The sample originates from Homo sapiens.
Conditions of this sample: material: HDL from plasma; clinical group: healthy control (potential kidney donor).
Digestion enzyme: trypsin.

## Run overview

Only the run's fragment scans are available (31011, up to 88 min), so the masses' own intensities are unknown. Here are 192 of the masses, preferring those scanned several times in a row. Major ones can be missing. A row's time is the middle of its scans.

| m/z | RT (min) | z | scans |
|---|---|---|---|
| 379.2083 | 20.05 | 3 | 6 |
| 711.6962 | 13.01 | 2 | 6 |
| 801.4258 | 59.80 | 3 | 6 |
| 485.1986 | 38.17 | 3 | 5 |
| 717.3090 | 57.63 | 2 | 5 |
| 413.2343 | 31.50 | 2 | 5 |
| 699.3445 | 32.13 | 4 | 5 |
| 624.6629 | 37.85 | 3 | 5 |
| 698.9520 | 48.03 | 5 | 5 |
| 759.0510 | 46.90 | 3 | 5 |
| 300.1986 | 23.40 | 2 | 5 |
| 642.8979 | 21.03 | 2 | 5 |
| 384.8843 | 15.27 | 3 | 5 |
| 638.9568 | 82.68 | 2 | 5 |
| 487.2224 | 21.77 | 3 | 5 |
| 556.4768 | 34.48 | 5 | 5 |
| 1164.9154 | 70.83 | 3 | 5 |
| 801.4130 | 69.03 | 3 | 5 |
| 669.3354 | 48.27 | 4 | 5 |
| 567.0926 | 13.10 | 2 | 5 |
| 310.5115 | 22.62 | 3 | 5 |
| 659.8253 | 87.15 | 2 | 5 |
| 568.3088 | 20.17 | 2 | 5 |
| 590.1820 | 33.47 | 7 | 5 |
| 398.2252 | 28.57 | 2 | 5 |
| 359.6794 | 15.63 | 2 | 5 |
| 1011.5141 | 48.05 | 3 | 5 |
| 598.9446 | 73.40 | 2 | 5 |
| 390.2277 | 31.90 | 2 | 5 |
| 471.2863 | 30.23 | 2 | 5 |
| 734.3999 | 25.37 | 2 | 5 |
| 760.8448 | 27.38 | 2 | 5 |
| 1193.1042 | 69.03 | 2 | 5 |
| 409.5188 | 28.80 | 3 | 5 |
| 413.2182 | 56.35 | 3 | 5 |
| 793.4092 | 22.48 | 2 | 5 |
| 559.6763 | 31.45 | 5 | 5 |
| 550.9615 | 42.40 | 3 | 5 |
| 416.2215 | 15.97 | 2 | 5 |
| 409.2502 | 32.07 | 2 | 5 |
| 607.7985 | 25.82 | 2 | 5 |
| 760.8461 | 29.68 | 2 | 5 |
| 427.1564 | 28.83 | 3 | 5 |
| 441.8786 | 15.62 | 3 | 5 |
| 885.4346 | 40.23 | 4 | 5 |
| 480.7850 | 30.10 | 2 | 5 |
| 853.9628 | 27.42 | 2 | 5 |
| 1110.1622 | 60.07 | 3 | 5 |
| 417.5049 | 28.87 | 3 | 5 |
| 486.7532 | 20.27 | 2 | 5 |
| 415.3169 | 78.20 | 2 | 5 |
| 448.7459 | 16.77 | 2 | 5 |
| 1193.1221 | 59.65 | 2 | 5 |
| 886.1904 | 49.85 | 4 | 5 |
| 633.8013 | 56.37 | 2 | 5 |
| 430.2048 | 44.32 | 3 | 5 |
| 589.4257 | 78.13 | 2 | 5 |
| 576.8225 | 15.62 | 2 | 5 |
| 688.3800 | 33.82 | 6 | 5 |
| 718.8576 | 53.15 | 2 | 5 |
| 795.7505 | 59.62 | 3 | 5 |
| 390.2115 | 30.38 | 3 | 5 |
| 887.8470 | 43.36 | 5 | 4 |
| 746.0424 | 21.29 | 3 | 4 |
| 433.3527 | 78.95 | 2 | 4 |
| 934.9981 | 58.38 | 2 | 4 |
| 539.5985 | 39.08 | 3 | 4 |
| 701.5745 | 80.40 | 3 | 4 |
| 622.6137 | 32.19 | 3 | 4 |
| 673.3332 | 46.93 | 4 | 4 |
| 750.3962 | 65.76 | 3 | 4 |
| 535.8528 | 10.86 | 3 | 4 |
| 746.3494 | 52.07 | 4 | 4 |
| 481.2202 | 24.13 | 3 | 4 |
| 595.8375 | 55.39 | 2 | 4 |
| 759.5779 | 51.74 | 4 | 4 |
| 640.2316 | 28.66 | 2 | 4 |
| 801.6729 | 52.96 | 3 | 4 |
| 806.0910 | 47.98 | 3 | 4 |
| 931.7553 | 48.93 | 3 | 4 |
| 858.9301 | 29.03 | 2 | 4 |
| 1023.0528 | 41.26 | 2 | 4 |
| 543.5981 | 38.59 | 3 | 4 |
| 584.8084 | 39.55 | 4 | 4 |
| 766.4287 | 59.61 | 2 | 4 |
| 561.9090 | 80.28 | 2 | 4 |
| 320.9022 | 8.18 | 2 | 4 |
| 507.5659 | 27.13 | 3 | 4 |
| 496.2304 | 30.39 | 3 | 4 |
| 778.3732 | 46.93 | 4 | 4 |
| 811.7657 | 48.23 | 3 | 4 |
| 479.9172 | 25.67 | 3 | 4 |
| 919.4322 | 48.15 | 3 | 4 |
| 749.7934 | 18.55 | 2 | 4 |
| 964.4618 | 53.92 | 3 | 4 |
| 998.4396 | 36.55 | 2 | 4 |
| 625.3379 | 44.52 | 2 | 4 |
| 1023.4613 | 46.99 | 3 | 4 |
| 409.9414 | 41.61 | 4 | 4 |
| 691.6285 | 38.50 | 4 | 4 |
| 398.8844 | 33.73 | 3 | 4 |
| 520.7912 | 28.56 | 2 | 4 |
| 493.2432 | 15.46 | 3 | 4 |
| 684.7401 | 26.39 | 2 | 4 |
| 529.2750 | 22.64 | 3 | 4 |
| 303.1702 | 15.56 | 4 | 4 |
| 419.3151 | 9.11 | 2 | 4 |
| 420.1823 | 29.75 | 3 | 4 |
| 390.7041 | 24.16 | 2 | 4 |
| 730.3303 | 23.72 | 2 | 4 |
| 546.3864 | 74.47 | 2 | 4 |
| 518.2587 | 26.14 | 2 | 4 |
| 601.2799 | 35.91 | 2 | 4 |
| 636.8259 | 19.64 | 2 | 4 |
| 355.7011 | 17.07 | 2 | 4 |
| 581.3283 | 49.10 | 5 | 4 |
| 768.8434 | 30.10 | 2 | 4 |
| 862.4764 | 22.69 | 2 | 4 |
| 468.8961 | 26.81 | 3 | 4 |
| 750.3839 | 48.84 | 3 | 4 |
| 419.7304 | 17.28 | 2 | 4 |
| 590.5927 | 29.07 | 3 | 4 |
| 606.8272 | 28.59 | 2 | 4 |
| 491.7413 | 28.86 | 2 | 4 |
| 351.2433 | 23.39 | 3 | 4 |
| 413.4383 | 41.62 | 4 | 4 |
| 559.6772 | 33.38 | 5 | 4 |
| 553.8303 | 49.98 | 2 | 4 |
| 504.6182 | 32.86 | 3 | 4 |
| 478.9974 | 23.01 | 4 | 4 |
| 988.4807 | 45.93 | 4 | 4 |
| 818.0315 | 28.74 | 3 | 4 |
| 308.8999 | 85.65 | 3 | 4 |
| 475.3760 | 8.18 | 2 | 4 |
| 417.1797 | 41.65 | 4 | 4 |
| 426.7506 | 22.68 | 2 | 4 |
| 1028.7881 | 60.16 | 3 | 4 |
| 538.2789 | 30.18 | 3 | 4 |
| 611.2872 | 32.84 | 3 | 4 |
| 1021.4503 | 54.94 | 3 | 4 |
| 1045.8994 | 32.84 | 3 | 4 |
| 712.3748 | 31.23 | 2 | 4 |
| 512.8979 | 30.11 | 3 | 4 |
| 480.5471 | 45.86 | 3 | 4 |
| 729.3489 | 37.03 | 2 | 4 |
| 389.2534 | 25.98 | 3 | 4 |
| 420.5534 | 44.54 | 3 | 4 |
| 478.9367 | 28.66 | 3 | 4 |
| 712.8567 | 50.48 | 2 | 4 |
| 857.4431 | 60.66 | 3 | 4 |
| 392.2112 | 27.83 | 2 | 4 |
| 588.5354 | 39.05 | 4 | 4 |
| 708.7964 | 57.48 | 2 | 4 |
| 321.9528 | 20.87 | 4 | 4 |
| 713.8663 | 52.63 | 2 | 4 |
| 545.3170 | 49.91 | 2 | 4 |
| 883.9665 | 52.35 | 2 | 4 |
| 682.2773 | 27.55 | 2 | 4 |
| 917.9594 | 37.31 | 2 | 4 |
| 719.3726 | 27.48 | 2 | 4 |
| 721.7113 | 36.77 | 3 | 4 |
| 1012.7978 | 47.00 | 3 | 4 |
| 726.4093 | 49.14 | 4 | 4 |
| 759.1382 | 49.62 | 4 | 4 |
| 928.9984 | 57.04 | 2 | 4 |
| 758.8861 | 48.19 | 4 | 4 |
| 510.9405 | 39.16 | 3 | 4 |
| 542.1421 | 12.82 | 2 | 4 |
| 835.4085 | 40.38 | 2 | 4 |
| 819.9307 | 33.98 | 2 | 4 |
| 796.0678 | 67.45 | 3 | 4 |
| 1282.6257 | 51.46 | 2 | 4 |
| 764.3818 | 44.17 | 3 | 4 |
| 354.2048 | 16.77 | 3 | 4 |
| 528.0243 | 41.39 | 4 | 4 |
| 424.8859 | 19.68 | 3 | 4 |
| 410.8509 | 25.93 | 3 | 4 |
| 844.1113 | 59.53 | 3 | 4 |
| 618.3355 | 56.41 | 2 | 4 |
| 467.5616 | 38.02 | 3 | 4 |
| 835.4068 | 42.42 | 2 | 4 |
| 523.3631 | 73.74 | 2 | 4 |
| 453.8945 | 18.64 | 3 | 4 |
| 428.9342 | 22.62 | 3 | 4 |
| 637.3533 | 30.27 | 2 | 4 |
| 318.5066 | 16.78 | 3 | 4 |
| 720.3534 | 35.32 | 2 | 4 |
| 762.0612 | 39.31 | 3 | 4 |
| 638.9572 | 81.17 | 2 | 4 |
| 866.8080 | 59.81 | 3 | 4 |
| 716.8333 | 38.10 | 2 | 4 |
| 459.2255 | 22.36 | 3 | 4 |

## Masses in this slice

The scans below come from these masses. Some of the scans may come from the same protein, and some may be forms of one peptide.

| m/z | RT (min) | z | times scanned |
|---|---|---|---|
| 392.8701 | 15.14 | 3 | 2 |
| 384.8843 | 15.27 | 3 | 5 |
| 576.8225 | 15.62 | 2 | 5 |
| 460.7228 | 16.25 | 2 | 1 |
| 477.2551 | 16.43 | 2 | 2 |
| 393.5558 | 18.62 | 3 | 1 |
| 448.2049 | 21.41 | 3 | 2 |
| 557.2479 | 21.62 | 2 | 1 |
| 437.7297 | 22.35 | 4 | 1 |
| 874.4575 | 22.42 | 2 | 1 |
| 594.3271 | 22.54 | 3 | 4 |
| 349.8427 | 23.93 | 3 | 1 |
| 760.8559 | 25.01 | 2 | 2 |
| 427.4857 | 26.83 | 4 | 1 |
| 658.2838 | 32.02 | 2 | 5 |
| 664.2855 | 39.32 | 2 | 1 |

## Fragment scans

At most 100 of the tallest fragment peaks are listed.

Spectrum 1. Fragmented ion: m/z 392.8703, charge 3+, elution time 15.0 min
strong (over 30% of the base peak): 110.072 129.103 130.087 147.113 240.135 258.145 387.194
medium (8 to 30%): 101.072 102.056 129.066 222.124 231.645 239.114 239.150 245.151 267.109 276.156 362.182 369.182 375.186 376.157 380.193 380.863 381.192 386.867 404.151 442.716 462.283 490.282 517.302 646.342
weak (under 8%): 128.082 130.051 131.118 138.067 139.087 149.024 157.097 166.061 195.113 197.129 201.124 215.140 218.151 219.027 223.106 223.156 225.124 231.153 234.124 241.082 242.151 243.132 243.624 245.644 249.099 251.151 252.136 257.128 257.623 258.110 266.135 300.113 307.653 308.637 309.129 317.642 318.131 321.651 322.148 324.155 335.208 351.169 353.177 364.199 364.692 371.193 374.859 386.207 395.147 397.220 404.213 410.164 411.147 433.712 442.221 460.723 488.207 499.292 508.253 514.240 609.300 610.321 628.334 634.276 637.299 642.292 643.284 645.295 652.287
Best match: unknown

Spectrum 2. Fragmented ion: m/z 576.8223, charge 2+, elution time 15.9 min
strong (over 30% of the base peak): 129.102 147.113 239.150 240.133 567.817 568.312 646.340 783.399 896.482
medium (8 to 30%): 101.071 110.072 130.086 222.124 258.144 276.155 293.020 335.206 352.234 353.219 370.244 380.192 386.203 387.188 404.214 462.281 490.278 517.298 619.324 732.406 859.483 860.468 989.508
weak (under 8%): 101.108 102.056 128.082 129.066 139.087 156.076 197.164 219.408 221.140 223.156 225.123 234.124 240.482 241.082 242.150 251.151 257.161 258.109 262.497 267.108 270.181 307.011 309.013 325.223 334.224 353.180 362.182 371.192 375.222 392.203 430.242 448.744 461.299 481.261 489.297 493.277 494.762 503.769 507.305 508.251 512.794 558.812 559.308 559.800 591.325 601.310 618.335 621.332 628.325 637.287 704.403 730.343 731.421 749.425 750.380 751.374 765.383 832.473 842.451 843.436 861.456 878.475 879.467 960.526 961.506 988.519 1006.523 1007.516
Best match: QKLHELQEK (near certain, 99%)
Ions assigned: 147.113 [y1 +K]; 276.155 [y2 +E]; 404.214 [y3 +Q]; 517.298 [y4 +L]; 646.340 [y5 +E]; 783.399 [y6 +H]; 392.203 [y6²⁺]; 896.482 [y7 +L]; 448.744 [y7²⁺]; 512.794 [y8²⁺ +K]; 257.161 [b2 +QK]; 370.244 [b3 +L]; 507.305 [b4 +H]; 749.425 [b6 +EL]; 375.222 [b6²⁺]; 1006.523 [b8 +QE]; 503.769 [b8²⁺]; 129.102 [y1-H2O]; 130.086 [y1-NH3]; 258.144 [y2-H2O]; 386.203 [y3-H2O]; 387.188 [y3-NH3]; 628.325 [y5-H2O]; 765.383 [y6-H2O]; 878.475 [y7-H2O]; 239.150 [b2-H2O]; 240.133 [b2-NH3]; 352.234 [b3-H2O]; 353.219 [b3-NH3]; 489.297 [b4-H2O]; 490.278 [b4-NH3]; 618.335 [b5-H2O]; 619.324 [b5-NH3]; 731.421 [b6-H2O]; 732.406 [b6-NH3]; 859.483 [b7-H2O]; 860.468 [b7-NH3]; 430.242 [b7-H2O²⁺]; 988.519 [b8-H2O]; 989.508 [b8-NH3]; 494.762 [b8-H2O²⁺]; 101.071 [a1]; 567.817 [parent-H2O²⁺]; 568.312 [parent-NH3²⁺]; 223.156 [internal LH-CO]; 242.150 [internal LQ]; 251.151 [internal LH]; 258.109 [internal QE]; 267.108 [internal HE]; 353.180 [internal ELQ-H2O]; 362.182 [internal LHE-H2O]; 371.192 [internal ELQ]; 380.192 [internal LHE]; 493.277 [internal LHEL]; 508.251 [internal HELQ]; 101.108 [imm K]; 102.056 [imm E]; 110.072 [imm H]

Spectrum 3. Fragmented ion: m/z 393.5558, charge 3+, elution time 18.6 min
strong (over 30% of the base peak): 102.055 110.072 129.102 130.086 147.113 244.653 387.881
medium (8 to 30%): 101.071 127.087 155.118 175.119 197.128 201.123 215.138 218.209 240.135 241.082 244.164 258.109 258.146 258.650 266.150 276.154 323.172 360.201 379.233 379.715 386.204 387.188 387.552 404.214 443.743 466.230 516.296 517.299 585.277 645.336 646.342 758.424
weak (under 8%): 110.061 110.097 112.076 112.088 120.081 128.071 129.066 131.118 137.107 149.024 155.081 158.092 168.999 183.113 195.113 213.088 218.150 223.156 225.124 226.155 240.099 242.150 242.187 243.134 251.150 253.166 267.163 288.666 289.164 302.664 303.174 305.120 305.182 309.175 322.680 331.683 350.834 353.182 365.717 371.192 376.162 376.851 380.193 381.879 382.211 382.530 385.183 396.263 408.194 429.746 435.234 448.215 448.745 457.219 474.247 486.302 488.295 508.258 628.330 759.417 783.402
Against scan 2, this peptide measures about 26.02 Da heavier. Shared peaks include scan 2's y1, y2, y3, y4, y5, y6 and y7²⁺. Moved by the same mass: that scan's b3 to 396.263.
Best match: (+26)-QKLHELQEK (toss-up, 60%)
Ions assigned: 147.113 [y1 +K]; 276.154 [y2 +E]; 404.214 [y3 +Q]; 517.299 [y4 +L]; 646.342 [y5 +E]; 783.402 [y6 +H]; 448.745 [y7²⁺ +L]; 155.081 [b1 +(+26)-Q]; 396.263 [b3 +KL]; 267.163 [b4²⁺ +H]; 331.683 [b5²⁺ +E]; 129.102 [y1-H2O]; 130.086 [y1-NH3]; 258.146 [y2-H2O]; 386.204 [y3-H2O]; 387.188 [y3-NH3]; 628.330 [y5-H2O]; 266.150 [b2-NH3]; 379.233 [b3-NH3]; 516.296 [b4-NH3]; 258.650 [b4-NH3²⁺]; 645.336 [b5-NH3]; 322.680 [b5-H2O²⁺]; 323.172 [b5-NH3²⁺]; 758.424 [b6-NH3]; 379.715 [b6-NH3²⁺]; 443.743 [b7-NH3²⁺]; 508.258 [b8-NH3²⁺]; 127.087 [a1]; 387.552 [parent-H2O³⁺]; 387.881 [parent-NH3³⁺]; 215.138 [internal EL-CO]; 223.156 [internal LH-CO]; 225.124 [internal EL-H2O]; 240.099 [internal QE-H2O]; 242.150 [internal LQ]; 242.187 [internal KL]; 243.134 [internal EL]; 251.150 [internal LH]; 258.109 [internal QE]; 353.182 [internal ELQ-H2O]; 371.192 [internal ELQ]; 380.193 [internal LHE]; 101.071 [imm Q]; 102.055 [imm E]; 110.072 [imm H]

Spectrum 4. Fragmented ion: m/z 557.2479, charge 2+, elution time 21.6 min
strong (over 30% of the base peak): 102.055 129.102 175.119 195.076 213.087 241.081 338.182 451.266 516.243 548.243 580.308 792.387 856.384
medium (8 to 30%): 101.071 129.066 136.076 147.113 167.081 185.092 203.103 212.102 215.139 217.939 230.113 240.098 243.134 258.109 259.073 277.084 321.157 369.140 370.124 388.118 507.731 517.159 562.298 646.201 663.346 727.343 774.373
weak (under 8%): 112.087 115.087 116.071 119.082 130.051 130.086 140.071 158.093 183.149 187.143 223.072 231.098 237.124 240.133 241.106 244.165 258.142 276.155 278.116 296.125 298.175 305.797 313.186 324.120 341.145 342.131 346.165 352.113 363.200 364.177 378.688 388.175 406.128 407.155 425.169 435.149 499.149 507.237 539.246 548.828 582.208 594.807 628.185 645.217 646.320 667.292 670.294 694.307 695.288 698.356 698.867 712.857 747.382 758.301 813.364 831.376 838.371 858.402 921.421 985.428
Best match: QEEM(ox)ELYR (near certain, 99%)
Ions assigned: 175.119 [y1 +R]; 338.182 [y2 +Y]; 451.266 [y3 +L]; 580.308 [y4 +E]; 727.343 [y5 +M(ox)]; 364.177 [y5²⁺]; 856.384 [y6 +E]; 985.428 [y7 +E]; 258.109 [b2 +QE]; 158.093 [y1-NH3]; 321.157 [y2-NH3]; 562.298 [y4-H2O]; 663.346 [y5-CH4SO]; 792.387 [y6-CH4SO]; 838.371 [y6-H2O]; 240.098 [b2-H2O]; 241.081 [b2-NH3]; 369.140 [b3-H2O]; 370.124 [b3-NH3]; 517.159 [b4-NH3]; 645.217 [b5-H2O]; 646.201 [b5-NH3]; 758.301 [b6-H2O]; 101.071 [a1]; 230.113 [a2]; 548.243 [parent-H2O²⁺]; 215.139 [internal EL-CO]; 243.134 [internal EL]; 259.073 [internal EM(ox)-H2O]; 277.084 [internal EM(ox)]; 388.118 [internal EEM(ox)-H2O]; 406.128 [internal EEM(ox)]; 102.055 [imm E]; 112.087 [imm R-NH3]; 136.076 [imm Y]

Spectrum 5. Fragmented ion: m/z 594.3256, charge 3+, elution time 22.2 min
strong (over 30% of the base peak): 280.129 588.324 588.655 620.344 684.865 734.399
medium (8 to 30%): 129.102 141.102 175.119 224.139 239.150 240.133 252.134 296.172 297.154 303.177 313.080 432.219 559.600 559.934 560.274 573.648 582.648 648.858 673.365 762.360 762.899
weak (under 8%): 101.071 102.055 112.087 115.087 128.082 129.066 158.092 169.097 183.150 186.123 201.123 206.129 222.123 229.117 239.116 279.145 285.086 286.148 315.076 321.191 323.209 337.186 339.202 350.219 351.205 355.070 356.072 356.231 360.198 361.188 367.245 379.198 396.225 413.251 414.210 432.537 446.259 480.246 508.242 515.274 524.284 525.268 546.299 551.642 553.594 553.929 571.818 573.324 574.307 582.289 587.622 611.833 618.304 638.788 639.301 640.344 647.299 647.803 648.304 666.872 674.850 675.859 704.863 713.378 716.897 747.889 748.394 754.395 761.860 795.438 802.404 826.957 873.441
Best match: QK(cam)VEPLRAELQEGAR (likely, 70%)
Ions assigned: 175.119 [y1 +R]; 303.177 [y3 +GA]; 432.219 [y4 +E]; 560.274 [y5 +Q]; 673.365 [y6 +L]; 337.186 [y6²⁺]; 802.404 [y7 +E]; 873.441 [y8 +A]; 515.274 [y9²⁺ +R]; 571.818 [y10²⁺ +L]; 620.344 [y11²⁺ +P]; 684.865 [y12²⁺ +E]; 734.399 [y13²⁺ +V]; 826.957 [y14²⁺ +K(cam)]; 551.642 [y14³⁺]; 413.251 [b3 +QK(cam)V]; 158.092 [y1-NH3]; 286.148 [y3-NH3]; 414.210 [y4-H2O]; 611.833 [y11-NH3²⁺]; 675.859 [y12-H2O²⁺]; 296.172 [b2-H2O]; 297.154 [b2-NH3]; 396.225 [b3-NH3]; 524.284 [b4-H2O]; 525.268 [b4-NH3]; 446.259 [b7-NH3²⁺]; 546.299 [b9-NH3²⁺]; 666.872 [b11-NH3²⁺]; 101.071 [a1]; 588.324 [parent-H2O³⁺]; 588.655 [parent-NH3³⁺]; 129.066 [internal GA]; 201.123 [internal VE-CO]; 229.117 [internal VE]; 367.245 [internal PLR]; 102.055 [imm E]; 112.087 [imm R-NH3]

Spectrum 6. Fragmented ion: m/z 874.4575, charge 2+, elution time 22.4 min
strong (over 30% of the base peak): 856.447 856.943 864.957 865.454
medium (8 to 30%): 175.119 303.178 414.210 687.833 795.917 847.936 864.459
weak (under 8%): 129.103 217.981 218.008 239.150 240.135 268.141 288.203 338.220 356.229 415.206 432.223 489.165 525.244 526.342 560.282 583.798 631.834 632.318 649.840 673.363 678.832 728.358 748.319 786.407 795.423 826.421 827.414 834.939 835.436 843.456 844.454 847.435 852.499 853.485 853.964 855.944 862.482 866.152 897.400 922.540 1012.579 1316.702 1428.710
Best match: QKVEPLRAELQEGAR with an aluminium ion in place of three protons (+23.958 Da) (unlocalised) (very likely, 90%)
Ions assigned: 175.119 [y1 +R]; 303.178 [y3 +GA]; 432.223 [y4 +E]; 560.282 [y5 +Q]; 673.363 [y6 +L]; 897.400 [y8 +AE(al)]; 583.798 [y10²⁺ +LR]; 632.318 [y11²⁺ +P]; 356.229 [b3 +QKV]; 922.540 [b8]; 1316.702 [b11 +E(al)LQ]; 414.210 [y4-H2O]; 687.833 [y12-H2O²⁺]; 239.150 [b2-H2O]; 240.135 [b2-NH3]; 338.220 [b3-H2O]; 649.840 [b11-H2O²⁺]; 1428.710 [b12-NH3]; 865.454 [parent-H2O²⁺]

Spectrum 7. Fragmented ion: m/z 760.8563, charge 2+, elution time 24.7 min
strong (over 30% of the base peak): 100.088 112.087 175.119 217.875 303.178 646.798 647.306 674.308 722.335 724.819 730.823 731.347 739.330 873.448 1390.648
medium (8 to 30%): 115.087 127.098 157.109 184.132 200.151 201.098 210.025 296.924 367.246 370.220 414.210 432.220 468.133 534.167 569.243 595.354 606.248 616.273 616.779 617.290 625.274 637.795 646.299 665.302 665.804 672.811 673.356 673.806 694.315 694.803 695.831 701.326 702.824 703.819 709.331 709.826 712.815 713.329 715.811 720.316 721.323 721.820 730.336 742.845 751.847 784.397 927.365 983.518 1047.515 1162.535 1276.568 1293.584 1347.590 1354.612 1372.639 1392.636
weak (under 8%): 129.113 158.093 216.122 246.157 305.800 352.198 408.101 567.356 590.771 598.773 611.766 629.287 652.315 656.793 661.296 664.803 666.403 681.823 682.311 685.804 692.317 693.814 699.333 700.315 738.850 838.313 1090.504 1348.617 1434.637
Compared with scan 6, the neutral mass is about 227.20 Da lighter. The peaks in common include scan 6's y1, y3, y4 and y6.
Best match: VEPLRAELQEGAR + an iron(III) ion in place of three protons (+52.911 Da) (site open) (very likely, 90%)
Ions assigned: 175.119 [y1 +R]; 246.157 [y2 +A]; 303.178 [y3 +G]; 432.220 [y4 +E]; 673.356 [y6 +LQ]; 646.798 [y11²⁺]; 595.354 [b5]; 666.403 [b6 +A]; 673.806 [b12²⁺]; 157.109 [y1-H2O]; 158.093 [y1-NH3]; 414.210 [y4-H2O]; 637.795 [y11-H2O²⁺]; 629.287 [b11-H2O²⁺]; 664.803 [b12-H2O²⁺]; 751.847 [parent-H2O²⁺]; 112.087 [imm R-NH3]; 129.113 [imm R]; 647.306 [y11²⁺ iso1]

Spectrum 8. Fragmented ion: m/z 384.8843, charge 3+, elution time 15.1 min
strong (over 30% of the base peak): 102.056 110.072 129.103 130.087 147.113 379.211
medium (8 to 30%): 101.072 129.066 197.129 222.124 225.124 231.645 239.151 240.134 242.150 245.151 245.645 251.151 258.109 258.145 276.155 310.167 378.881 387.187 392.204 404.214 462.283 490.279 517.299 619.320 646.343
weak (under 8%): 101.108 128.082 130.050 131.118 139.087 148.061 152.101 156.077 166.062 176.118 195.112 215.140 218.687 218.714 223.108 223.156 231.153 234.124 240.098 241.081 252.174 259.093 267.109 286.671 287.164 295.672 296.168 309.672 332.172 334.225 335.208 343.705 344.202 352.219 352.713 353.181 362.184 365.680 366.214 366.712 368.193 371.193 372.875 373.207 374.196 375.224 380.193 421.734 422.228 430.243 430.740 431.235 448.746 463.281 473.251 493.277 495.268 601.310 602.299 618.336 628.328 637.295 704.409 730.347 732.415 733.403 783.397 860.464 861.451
Same neutral mass as scan 2, at another charge. Recurring here: scan 2's y1, y2, y3, y4, y5, y6, y6²⁺ and y7²⁺.
Best match: QKLHELQEK (near certain, 99%)
Ions assigned: 147.113 [y1 +K]; 276.155 [y2 +E]; 404.214 [y3 +Q]; 517.299 [y4 +L]; 646.343 [y5 +E]; 783.397 [y6 +H]; 392.204 [y6²⁺]; 448.746 [y7²⁺ +L]; 375.224 [b6²⁺]; 129.103 [y1-H2O]; 130.087 [y1-NH3]; 258.145 [y2-H2O]; 387.187 [y3-NH3]; 628.328 [y5-H2O]; 239.151 [b2-H2O]; 240.134 [b2-NH3]; 490.279 [b4-NH3]; 245.151 [b4-H2O²⁺]; 245.645 [b4-NH3²⁺]; 618.336 [b5-H2O]; 619.320 [b5-NH3]; 309.672 [b5-H2O²⁺]; 310.167 [b5-NH3²⁺]; 732.415 [b6-NH3]; 366.214 [b6-H2O²⁺]; 366.712 [b6-NH3²⁺]; 860.464 [b7-NH3]; 430.243 [b7-H2O²⁺]; 430.740 [b7-NH3²⁺]; 101.072 [a1]; 378.881 [parent-H2O³⁺]; 379.211 [parent-NH3³⁺]; 223.156 [internal LH-CO]; 240.098 [internal QE-H2O]; 242.150 [internal LQ]; 251.151 [internal LH]; 258.109 [internal QE]; 267.109 [internal HE]; 353.181 [internal ELQ-H2O]; 362.184 [internal LHE-H2O]; 371.193 [internal ELQ]; 380.193 [internal LHE]; 493.277 [internal LHEL]; 101.108 [imm K]; 102.056 [imm E]; 110.072 [imm H]

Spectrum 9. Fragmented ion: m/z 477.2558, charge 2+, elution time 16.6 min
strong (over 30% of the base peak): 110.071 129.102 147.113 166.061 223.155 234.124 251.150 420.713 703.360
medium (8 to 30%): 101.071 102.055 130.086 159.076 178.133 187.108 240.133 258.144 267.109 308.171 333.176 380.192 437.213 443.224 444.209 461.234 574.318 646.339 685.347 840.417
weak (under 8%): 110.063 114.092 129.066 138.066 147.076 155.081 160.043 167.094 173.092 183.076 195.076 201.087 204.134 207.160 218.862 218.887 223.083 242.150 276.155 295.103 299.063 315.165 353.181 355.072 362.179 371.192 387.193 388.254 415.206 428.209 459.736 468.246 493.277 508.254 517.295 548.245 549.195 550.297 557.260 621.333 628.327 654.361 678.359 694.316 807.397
Best match: LHELQE(cam)K (likely, 75%)
Ions assigned: 147.113 [y1 +K]; 333.176 [y2 +E(cam)]; 461.234 [y3 +Q]; 574.318 [y4 +L]; 703.360 [y5 +E]; 840.417 [y6 +H]; 420.713 [y6²⁺]; 251.150 [b2 +LH]; 380.192 [b3 +E]; 493.277 [b4 +L]; 621.333 [b5 +Q]; 807.397 [b6 +E(cam)]; 129.102 [y1-H2O]; 130.086 [y1-NH3]; 315.165 [y2-H2O]; 443.224 [y3-H2O]; 444.209 [y3-NH3]; 685.347 [y5-H2O]; 362.179 [b3-H2O]; 223.155 [a2]; 468.246 [parent-H2O²⁺]; 242.150 [internal LQ]; 267.109 [internal HE]; 353.181 [internal ELQ-H2O]; 371.192 [internal ELQ]; 508.254 [internal HELQ]; 101.071 [imm Q]; 102.055 [imm E]; 110.071 [imm H]

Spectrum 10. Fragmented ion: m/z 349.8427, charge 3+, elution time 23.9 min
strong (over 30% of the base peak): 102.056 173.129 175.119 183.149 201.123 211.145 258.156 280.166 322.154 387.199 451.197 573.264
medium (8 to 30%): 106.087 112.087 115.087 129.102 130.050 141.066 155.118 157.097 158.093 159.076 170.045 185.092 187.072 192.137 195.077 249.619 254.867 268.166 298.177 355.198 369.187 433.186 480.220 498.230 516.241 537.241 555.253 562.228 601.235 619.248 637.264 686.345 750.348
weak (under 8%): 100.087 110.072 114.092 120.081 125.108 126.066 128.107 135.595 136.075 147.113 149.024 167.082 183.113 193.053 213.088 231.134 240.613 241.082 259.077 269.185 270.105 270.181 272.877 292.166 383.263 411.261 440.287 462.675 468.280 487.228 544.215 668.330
Best match: LSPLGEEM(ox)R (near certain, 99%)
Ions assigned: 175.119 [y1 +R]; 322.154 [y2 +M(ox)]; 451.197 [y3 +E]; 637.264 [y5 +GE]; 750.348 [y6 +L]; 201.123 [b2 +LS]; 298.177 [b3 +P]; 411.261 [b4 +L]; 468.280 [b5 +G]; 158.093 [y1-NH3]; 258.156 [y2-CH4SO]; 387.199 [y3-CH4SO]; 433.186 [y3-H2O]; 516.241 [y4-CH4SO]; 562.228 [y4-H2O]; 573.264 [y5-CH4SO]; 619.248 [y5-H2O]; 686.345 [y6-CH4SO]; 183.113 [b2-H2O]; 280.166 [b3-H2O]; 173.129 [a2]; 270.181 [a3]; 383.263 [a4]; 440.287 [a5]; 268.166 [internal PLG]; 355.198 [internal SPLG]; 102.056 [imm E]; 112.087 [imm R-NH3]

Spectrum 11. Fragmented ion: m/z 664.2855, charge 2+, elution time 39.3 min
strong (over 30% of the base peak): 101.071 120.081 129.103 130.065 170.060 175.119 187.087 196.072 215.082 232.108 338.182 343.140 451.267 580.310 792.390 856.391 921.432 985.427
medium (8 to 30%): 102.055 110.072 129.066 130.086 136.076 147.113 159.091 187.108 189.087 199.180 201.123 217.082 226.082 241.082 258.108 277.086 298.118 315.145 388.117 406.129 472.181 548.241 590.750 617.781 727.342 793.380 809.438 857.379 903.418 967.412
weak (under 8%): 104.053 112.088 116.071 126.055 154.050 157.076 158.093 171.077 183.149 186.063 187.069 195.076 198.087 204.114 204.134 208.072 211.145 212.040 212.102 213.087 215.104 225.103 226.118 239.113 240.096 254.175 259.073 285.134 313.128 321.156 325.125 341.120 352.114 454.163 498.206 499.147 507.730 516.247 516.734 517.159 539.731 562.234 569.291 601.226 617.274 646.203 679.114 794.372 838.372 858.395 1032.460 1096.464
Relative to scan 4, this peptide measures about 214.08 Da heavier. Shared peaks include scan 4's y1, y2, y3, y4, y5, y6 and y7. Shifted by that mass: that scan's b2 to 472.181 (b3 here).
Best match: (fo)-WQEEM(ox)ELYR (very likely, 90%)
Ions assigned: 175.119 [y1 +R]; 338.182 [y2 +Y]; 451.267 [y3 +L]; 580.310 [y4 +E]; 727.342 [y5 +M(ox)]; 856.391 [y6 +E]; 985.427 [y7 +E]; 215.082 [b1 +(fo)-W]; 343.140 [b2 +Q]; 472.181 [b3 +E]; 601.226 [b4 +E]; 158.093 [y1-NH3]; 321.156 [y2-NH3]; 792.390 [y6-CH4SO]; 838.372 [y6-H2O]; 921.432 [y7-CH4SO]; 967.412 [y7-H2O]; 1096.464 [y8-NH3]; 548.241 [y8-H2O²⁺]; 187.087 [a1]; 315.145 [a2]; 240.096 [internal QE-H2O]; 258.108 [internal QE]; 259.073 [internal EM(ox)-H2O]; 277.086 [internal EM(ox)]; 388.117 [internal EEM(ox)-H2O]; 406.129 [internal EEM(ox)]; 101.071 [imm Q]; 102.055 [imm E]; 104.053 [imm M]; 112.088 [imm R-NH3]; 136.076 [imm Y]; 159.091 [imm W]

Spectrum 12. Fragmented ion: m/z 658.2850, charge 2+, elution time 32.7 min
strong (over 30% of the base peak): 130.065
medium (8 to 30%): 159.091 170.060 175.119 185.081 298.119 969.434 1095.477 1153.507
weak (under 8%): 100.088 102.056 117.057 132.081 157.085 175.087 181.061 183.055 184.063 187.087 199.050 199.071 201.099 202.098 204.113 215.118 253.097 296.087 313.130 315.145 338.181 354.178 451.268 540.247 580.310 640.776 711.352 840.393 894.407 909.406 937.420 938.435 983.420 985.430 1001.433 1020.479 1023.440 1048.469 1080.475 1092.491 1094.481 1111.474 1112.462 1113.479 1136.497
Best match: no reliable match

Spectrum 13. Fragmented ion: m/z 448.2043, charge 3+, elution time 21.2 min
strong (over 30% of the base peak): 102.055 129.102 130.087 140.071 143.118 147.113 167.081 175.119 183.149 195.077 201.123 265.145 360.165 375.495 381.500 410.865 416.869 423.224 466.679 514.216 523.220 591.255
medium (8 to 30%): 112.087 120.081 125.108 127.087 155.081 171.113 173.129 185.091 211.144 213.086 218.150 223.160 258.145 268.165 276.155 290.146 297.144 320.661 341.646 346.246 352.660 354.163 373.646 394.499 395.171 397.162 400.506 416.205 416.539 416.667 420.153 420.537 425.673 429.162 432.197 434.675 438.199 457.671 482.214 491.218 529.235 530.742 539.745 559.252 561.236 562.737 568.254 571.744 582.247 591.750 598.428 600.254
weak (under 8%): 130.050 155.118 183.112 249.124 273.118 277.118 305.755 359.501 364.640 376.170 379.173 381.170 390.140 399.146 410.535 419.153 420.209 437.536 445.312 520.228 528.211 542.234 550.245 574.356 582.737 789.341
Best match: LSPLGEEM(ox)RDR and an aluminium ion in place of three protons (+23.958 Da), position not fixed by the fragments (very likely, 90%)
Ions assigned: 175.119 [y1 +R]; 290.146 [y2 +D]; 297.144 [y4²⁺ +M(ox)R]; 373.646 [y5²⁺ +E(al)]; 466.679 [y7²⁺ +GE]; 523.220 [y8²⁺ +L]; 571.744 [y9²⁺ +P]; 381.500 [y9³⁺]; 201.123 [b2 +LS]; 273.118 [y2-NH3]; 265.145 [y4-CH4SO²⁺]; 341.646 [y5-CH4SO²⁺]; 364.640 [y5-H2O²⁺]; 429.162 [y6-H2O²⁺]; 434.675 [y7-CH4SO²⁺]; 457.671 [y7-H2O²⁺]; 491.218 [y8-CH4SO²⁺]; 514.216 [y8-H2O²⁺]; 539.745 [y9-CH4SO²⁺]; 562.737 [y9-H2O²⁺]; 183.112 [b2-H2O]; 173.129 [a2]; 102.055 [imm E]; 112.087 [imm R-NH3]

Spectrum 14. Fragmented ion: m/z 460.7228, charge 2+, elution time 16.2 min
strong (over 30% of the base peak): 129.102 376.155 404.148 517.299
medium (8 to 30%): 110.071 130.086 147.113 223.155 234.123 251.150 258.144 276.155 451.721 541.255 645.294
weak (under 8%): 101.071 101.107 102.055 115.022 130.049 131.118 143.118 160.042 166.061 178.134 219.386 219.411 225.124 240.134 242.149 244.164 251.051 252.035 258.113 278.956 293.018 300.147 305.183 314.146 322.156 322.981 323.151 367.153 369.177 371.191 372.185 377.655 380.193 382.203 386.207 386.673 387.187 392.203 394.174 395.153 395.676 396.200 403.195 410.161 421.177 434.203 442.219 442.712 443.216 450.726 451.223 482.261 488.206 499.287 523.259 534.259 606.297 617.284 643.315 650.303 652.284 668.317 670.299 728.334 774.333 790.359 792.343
Relative to scan 2, this peptide measures about 232.20 Da lighter. The peaks in common include scan 2's y1, y2 and y4. Shifted by that mass: that scan's b8 to 774.333 (b6 here).
Best match: LHELQEK, carrying an aluminium ion in place of three protons (+23.958 Da) at an undetermined site (likely, 80%)
Ions assigned: 147.113 [y1 +K]; 276.155 [y2 +E]; 517.299 [y4 +LQ]; 670.299 [y5 +E(al)]; 251.150 [b2 +LH]; 404.148 [b3 +E(al)]; 645.294 [b5 +LQ]; 323.151 [b5²⁺]; 774.333 [b6 +E]; 129.102 [y1-H2O]; 130.086 [y1-NH3]; 258.144 [y2-H2O]; 386.207 [y3-H2O]; 387.187 [y3-NH3]; 499.287 [y4-H2O]; 652.284 [y5-H2O]; 314.146 [b5-H2O²⁺]; 223.155 [a2]; 376.155 [a3]; 451.721 [parent-H2O²⁺]; 242.149 [internal LQ]; 371.191 [internal LQE]; 395.153 [internal E(al)LQ]; 101.071 [imm Q]; 101.107 [imm K]; 102.055 [imm E]; 110.071 [imm H]

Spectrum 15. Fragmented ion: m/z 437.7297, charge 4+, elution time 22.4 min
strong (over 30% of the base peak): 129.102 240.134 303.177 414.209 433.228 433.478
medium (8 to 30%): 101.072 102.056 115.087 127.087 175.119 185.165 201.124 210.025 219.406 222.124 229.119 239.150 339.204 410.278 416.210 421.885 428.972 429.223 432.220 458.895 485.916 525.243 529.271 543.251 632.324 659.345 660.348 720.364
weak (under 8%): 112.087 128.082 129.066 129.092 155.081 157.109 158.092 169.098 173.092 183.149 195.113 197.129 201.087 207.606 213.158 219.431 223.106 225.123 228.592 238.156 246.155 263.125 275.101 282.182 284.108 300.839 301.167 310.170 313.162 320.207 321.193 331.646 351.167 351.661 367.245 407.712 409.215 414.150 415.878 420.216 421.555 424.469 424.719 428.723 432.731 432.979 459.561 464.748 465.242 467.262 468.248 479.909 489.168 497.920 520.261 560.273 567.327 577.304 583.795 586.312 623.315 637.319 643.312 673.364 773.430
The same neutral mass as scan 6, at another charge and at about the same time. Shared peaks include that scan's y1, y3, y4, y5, y6, y10²⁺ and y11²⁺.
Best match: QKVEPLRAELQEGAR, carrying an aluminium ion in place of three protons (+23.958 Da) at an undetermined site (very likely, 90%)
Ions assigned: 175.119 [y1 +R]; 246.155 [y2 +A]; 303.177 [y3 +G]; 432.220 [y4 +E]; 560.273 [y5 +Q]; 673.364 [y6 +L]; 583.795 [y10²⁺]; 632.324 [y11²⁺ +P]; 421.885 [y11³⁺]; 497.920 [y13³⁺ +VE]; 157.109 [y1-H2O]; 158.092 [y1-NH3]; 414.209 [y4-H2O]; 207.606 [y4-H2O²⁺]; 543.251 [y5-NH3]; 623.315 [y11-H2O²⁺]; 239.150 [b2-H2O]; 240.134 [b2-NH3]; 339.204 [b3-NH3]; 467.262 [b4-H2O]; 468.248 [b4-NH3]; 529.271 [b9-H2O²⁺]; 586.312 [b10-NH3²⁺]; 101.072 [a1]; 433.228 [parent-H2O⁴⁺]; 433.478 [parent-NH3⁴⁺]; 129.066 [internal GA]; 201.124 [internal VE-CO]; 229.119 [internal VE]; 367.245 [internal PLR]; 102.056 [imm E]; 112.087 [imm R-NH3]

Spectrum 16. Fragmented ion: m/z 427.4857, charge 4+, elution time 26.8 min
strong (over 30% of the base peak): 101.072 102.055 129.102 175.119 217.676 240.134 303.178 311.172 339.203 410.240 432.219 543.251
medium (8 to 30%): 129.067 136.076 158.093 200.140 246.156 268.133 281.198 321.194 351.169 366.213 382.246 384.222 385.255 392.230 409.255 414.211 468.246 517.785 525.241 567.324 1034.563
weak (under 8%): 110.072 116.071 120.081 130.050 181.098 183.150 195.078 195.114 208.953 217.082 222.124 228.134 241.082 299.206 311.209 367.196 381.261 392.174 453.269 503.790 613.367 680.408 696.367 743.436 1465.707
Relative to scan 15, this peptide measures about 40.98 Da lighter. The peaks in common include scan 15's y1, y2, y3 and y4.
Best match: (pyro)-QKVEPLRAELQEGAR (near certain, 99%)
Ions assigned: 175.119 [y1 +R]; 246.156 [y2 +A]; 303.178 [y3 +G]; 432.219 [y4 +E]; 240.134 [b2 +(pyro)-QK]; 339.203 [b3 +V]; 468.246 [b4 +E]; 1034.563 [b9]; 517.785 [b9²⁺]; 158.093 [y1-NH3]; 414.211 [y4-H2O]; 543.251 [y5-NH3]; 222.124 [b2-H2O]; 321.194 [b3-H2O]; 311.209 [a3]; 129.067 [internal GA]; 567.324 [internal PLRAE]; 680.408 [internal PLRAEL]; 101.072 [imm Q]; 102.055 [imm E]

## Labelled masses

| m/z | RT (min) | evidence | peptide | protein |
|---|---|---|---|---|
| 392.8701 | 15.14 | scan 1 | no label | - |
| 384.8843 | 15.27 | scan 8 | QKLHELQEK | APOA1 |
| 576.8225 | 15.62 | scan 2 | QKLHELQEK | APOA1 |
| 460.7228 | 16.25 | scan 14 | LHELQEK and an aluminium ion in place of three protons (+23.958 Da), position not fixed by the fragments (uncertain) | APOA1, if the peptide is right |
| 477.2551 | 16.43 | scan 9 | LHELQE(cam)K (uncertain) | APOA1, if the peptide is right |
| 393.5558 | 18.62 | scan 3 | (+26)-QKLHELQEK (uncertain) | APOA1, if the peptide is right |
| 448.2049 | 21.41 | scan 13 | LSPLGEEM(ox)RDR + an aluminium ion in place of three protons (+23.958 Da) (site open) | APOA1 |
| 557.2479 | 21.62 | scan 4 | QEEM(ox)ELYR | APOA1 |
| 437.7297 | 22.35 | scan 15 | QKVEPLRAELQEGAR plus an aluminium ion in place of three protons (+23.958 Da), site not determined | APOA1 |
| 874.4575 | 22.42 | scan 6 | QKVEPLRAELQEGAR with an aluminium ion in place of three protons (+23.958 Da) (unlocalised) | APOA1 |
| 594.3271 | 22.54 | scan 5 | QK(cam)VEPLRAELQEGAR (uncertain) | APOA1, if the peptide is right |
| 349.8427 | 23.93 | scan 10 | LSPLGEEM(ox)R | APOA1 |
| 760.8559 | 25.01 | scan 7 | VEPLRAELQEGAR and an iron(III) ion in place of three protons (+52.911 Da), position not fixed by the fragments | APOA1 |
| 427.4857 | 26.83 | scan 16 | (pyro)-QKVEPLRAELQEGAR | APOA1 |
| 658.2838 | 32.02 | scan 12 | no label | - |
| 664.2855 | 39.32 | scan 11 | (fo)-WQEEM(ox)ELYR | APOA1 |

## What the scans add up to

- Scans 2, 4, 6, 7, 8, 10, 11, 13, 15 and 16: 7 peptides of Apolipoprotein A-I (APOA1, P02647). These scans cover residues 132-175 of its 267 residues. Scans 3, 5, 9 and 14 may belong here too.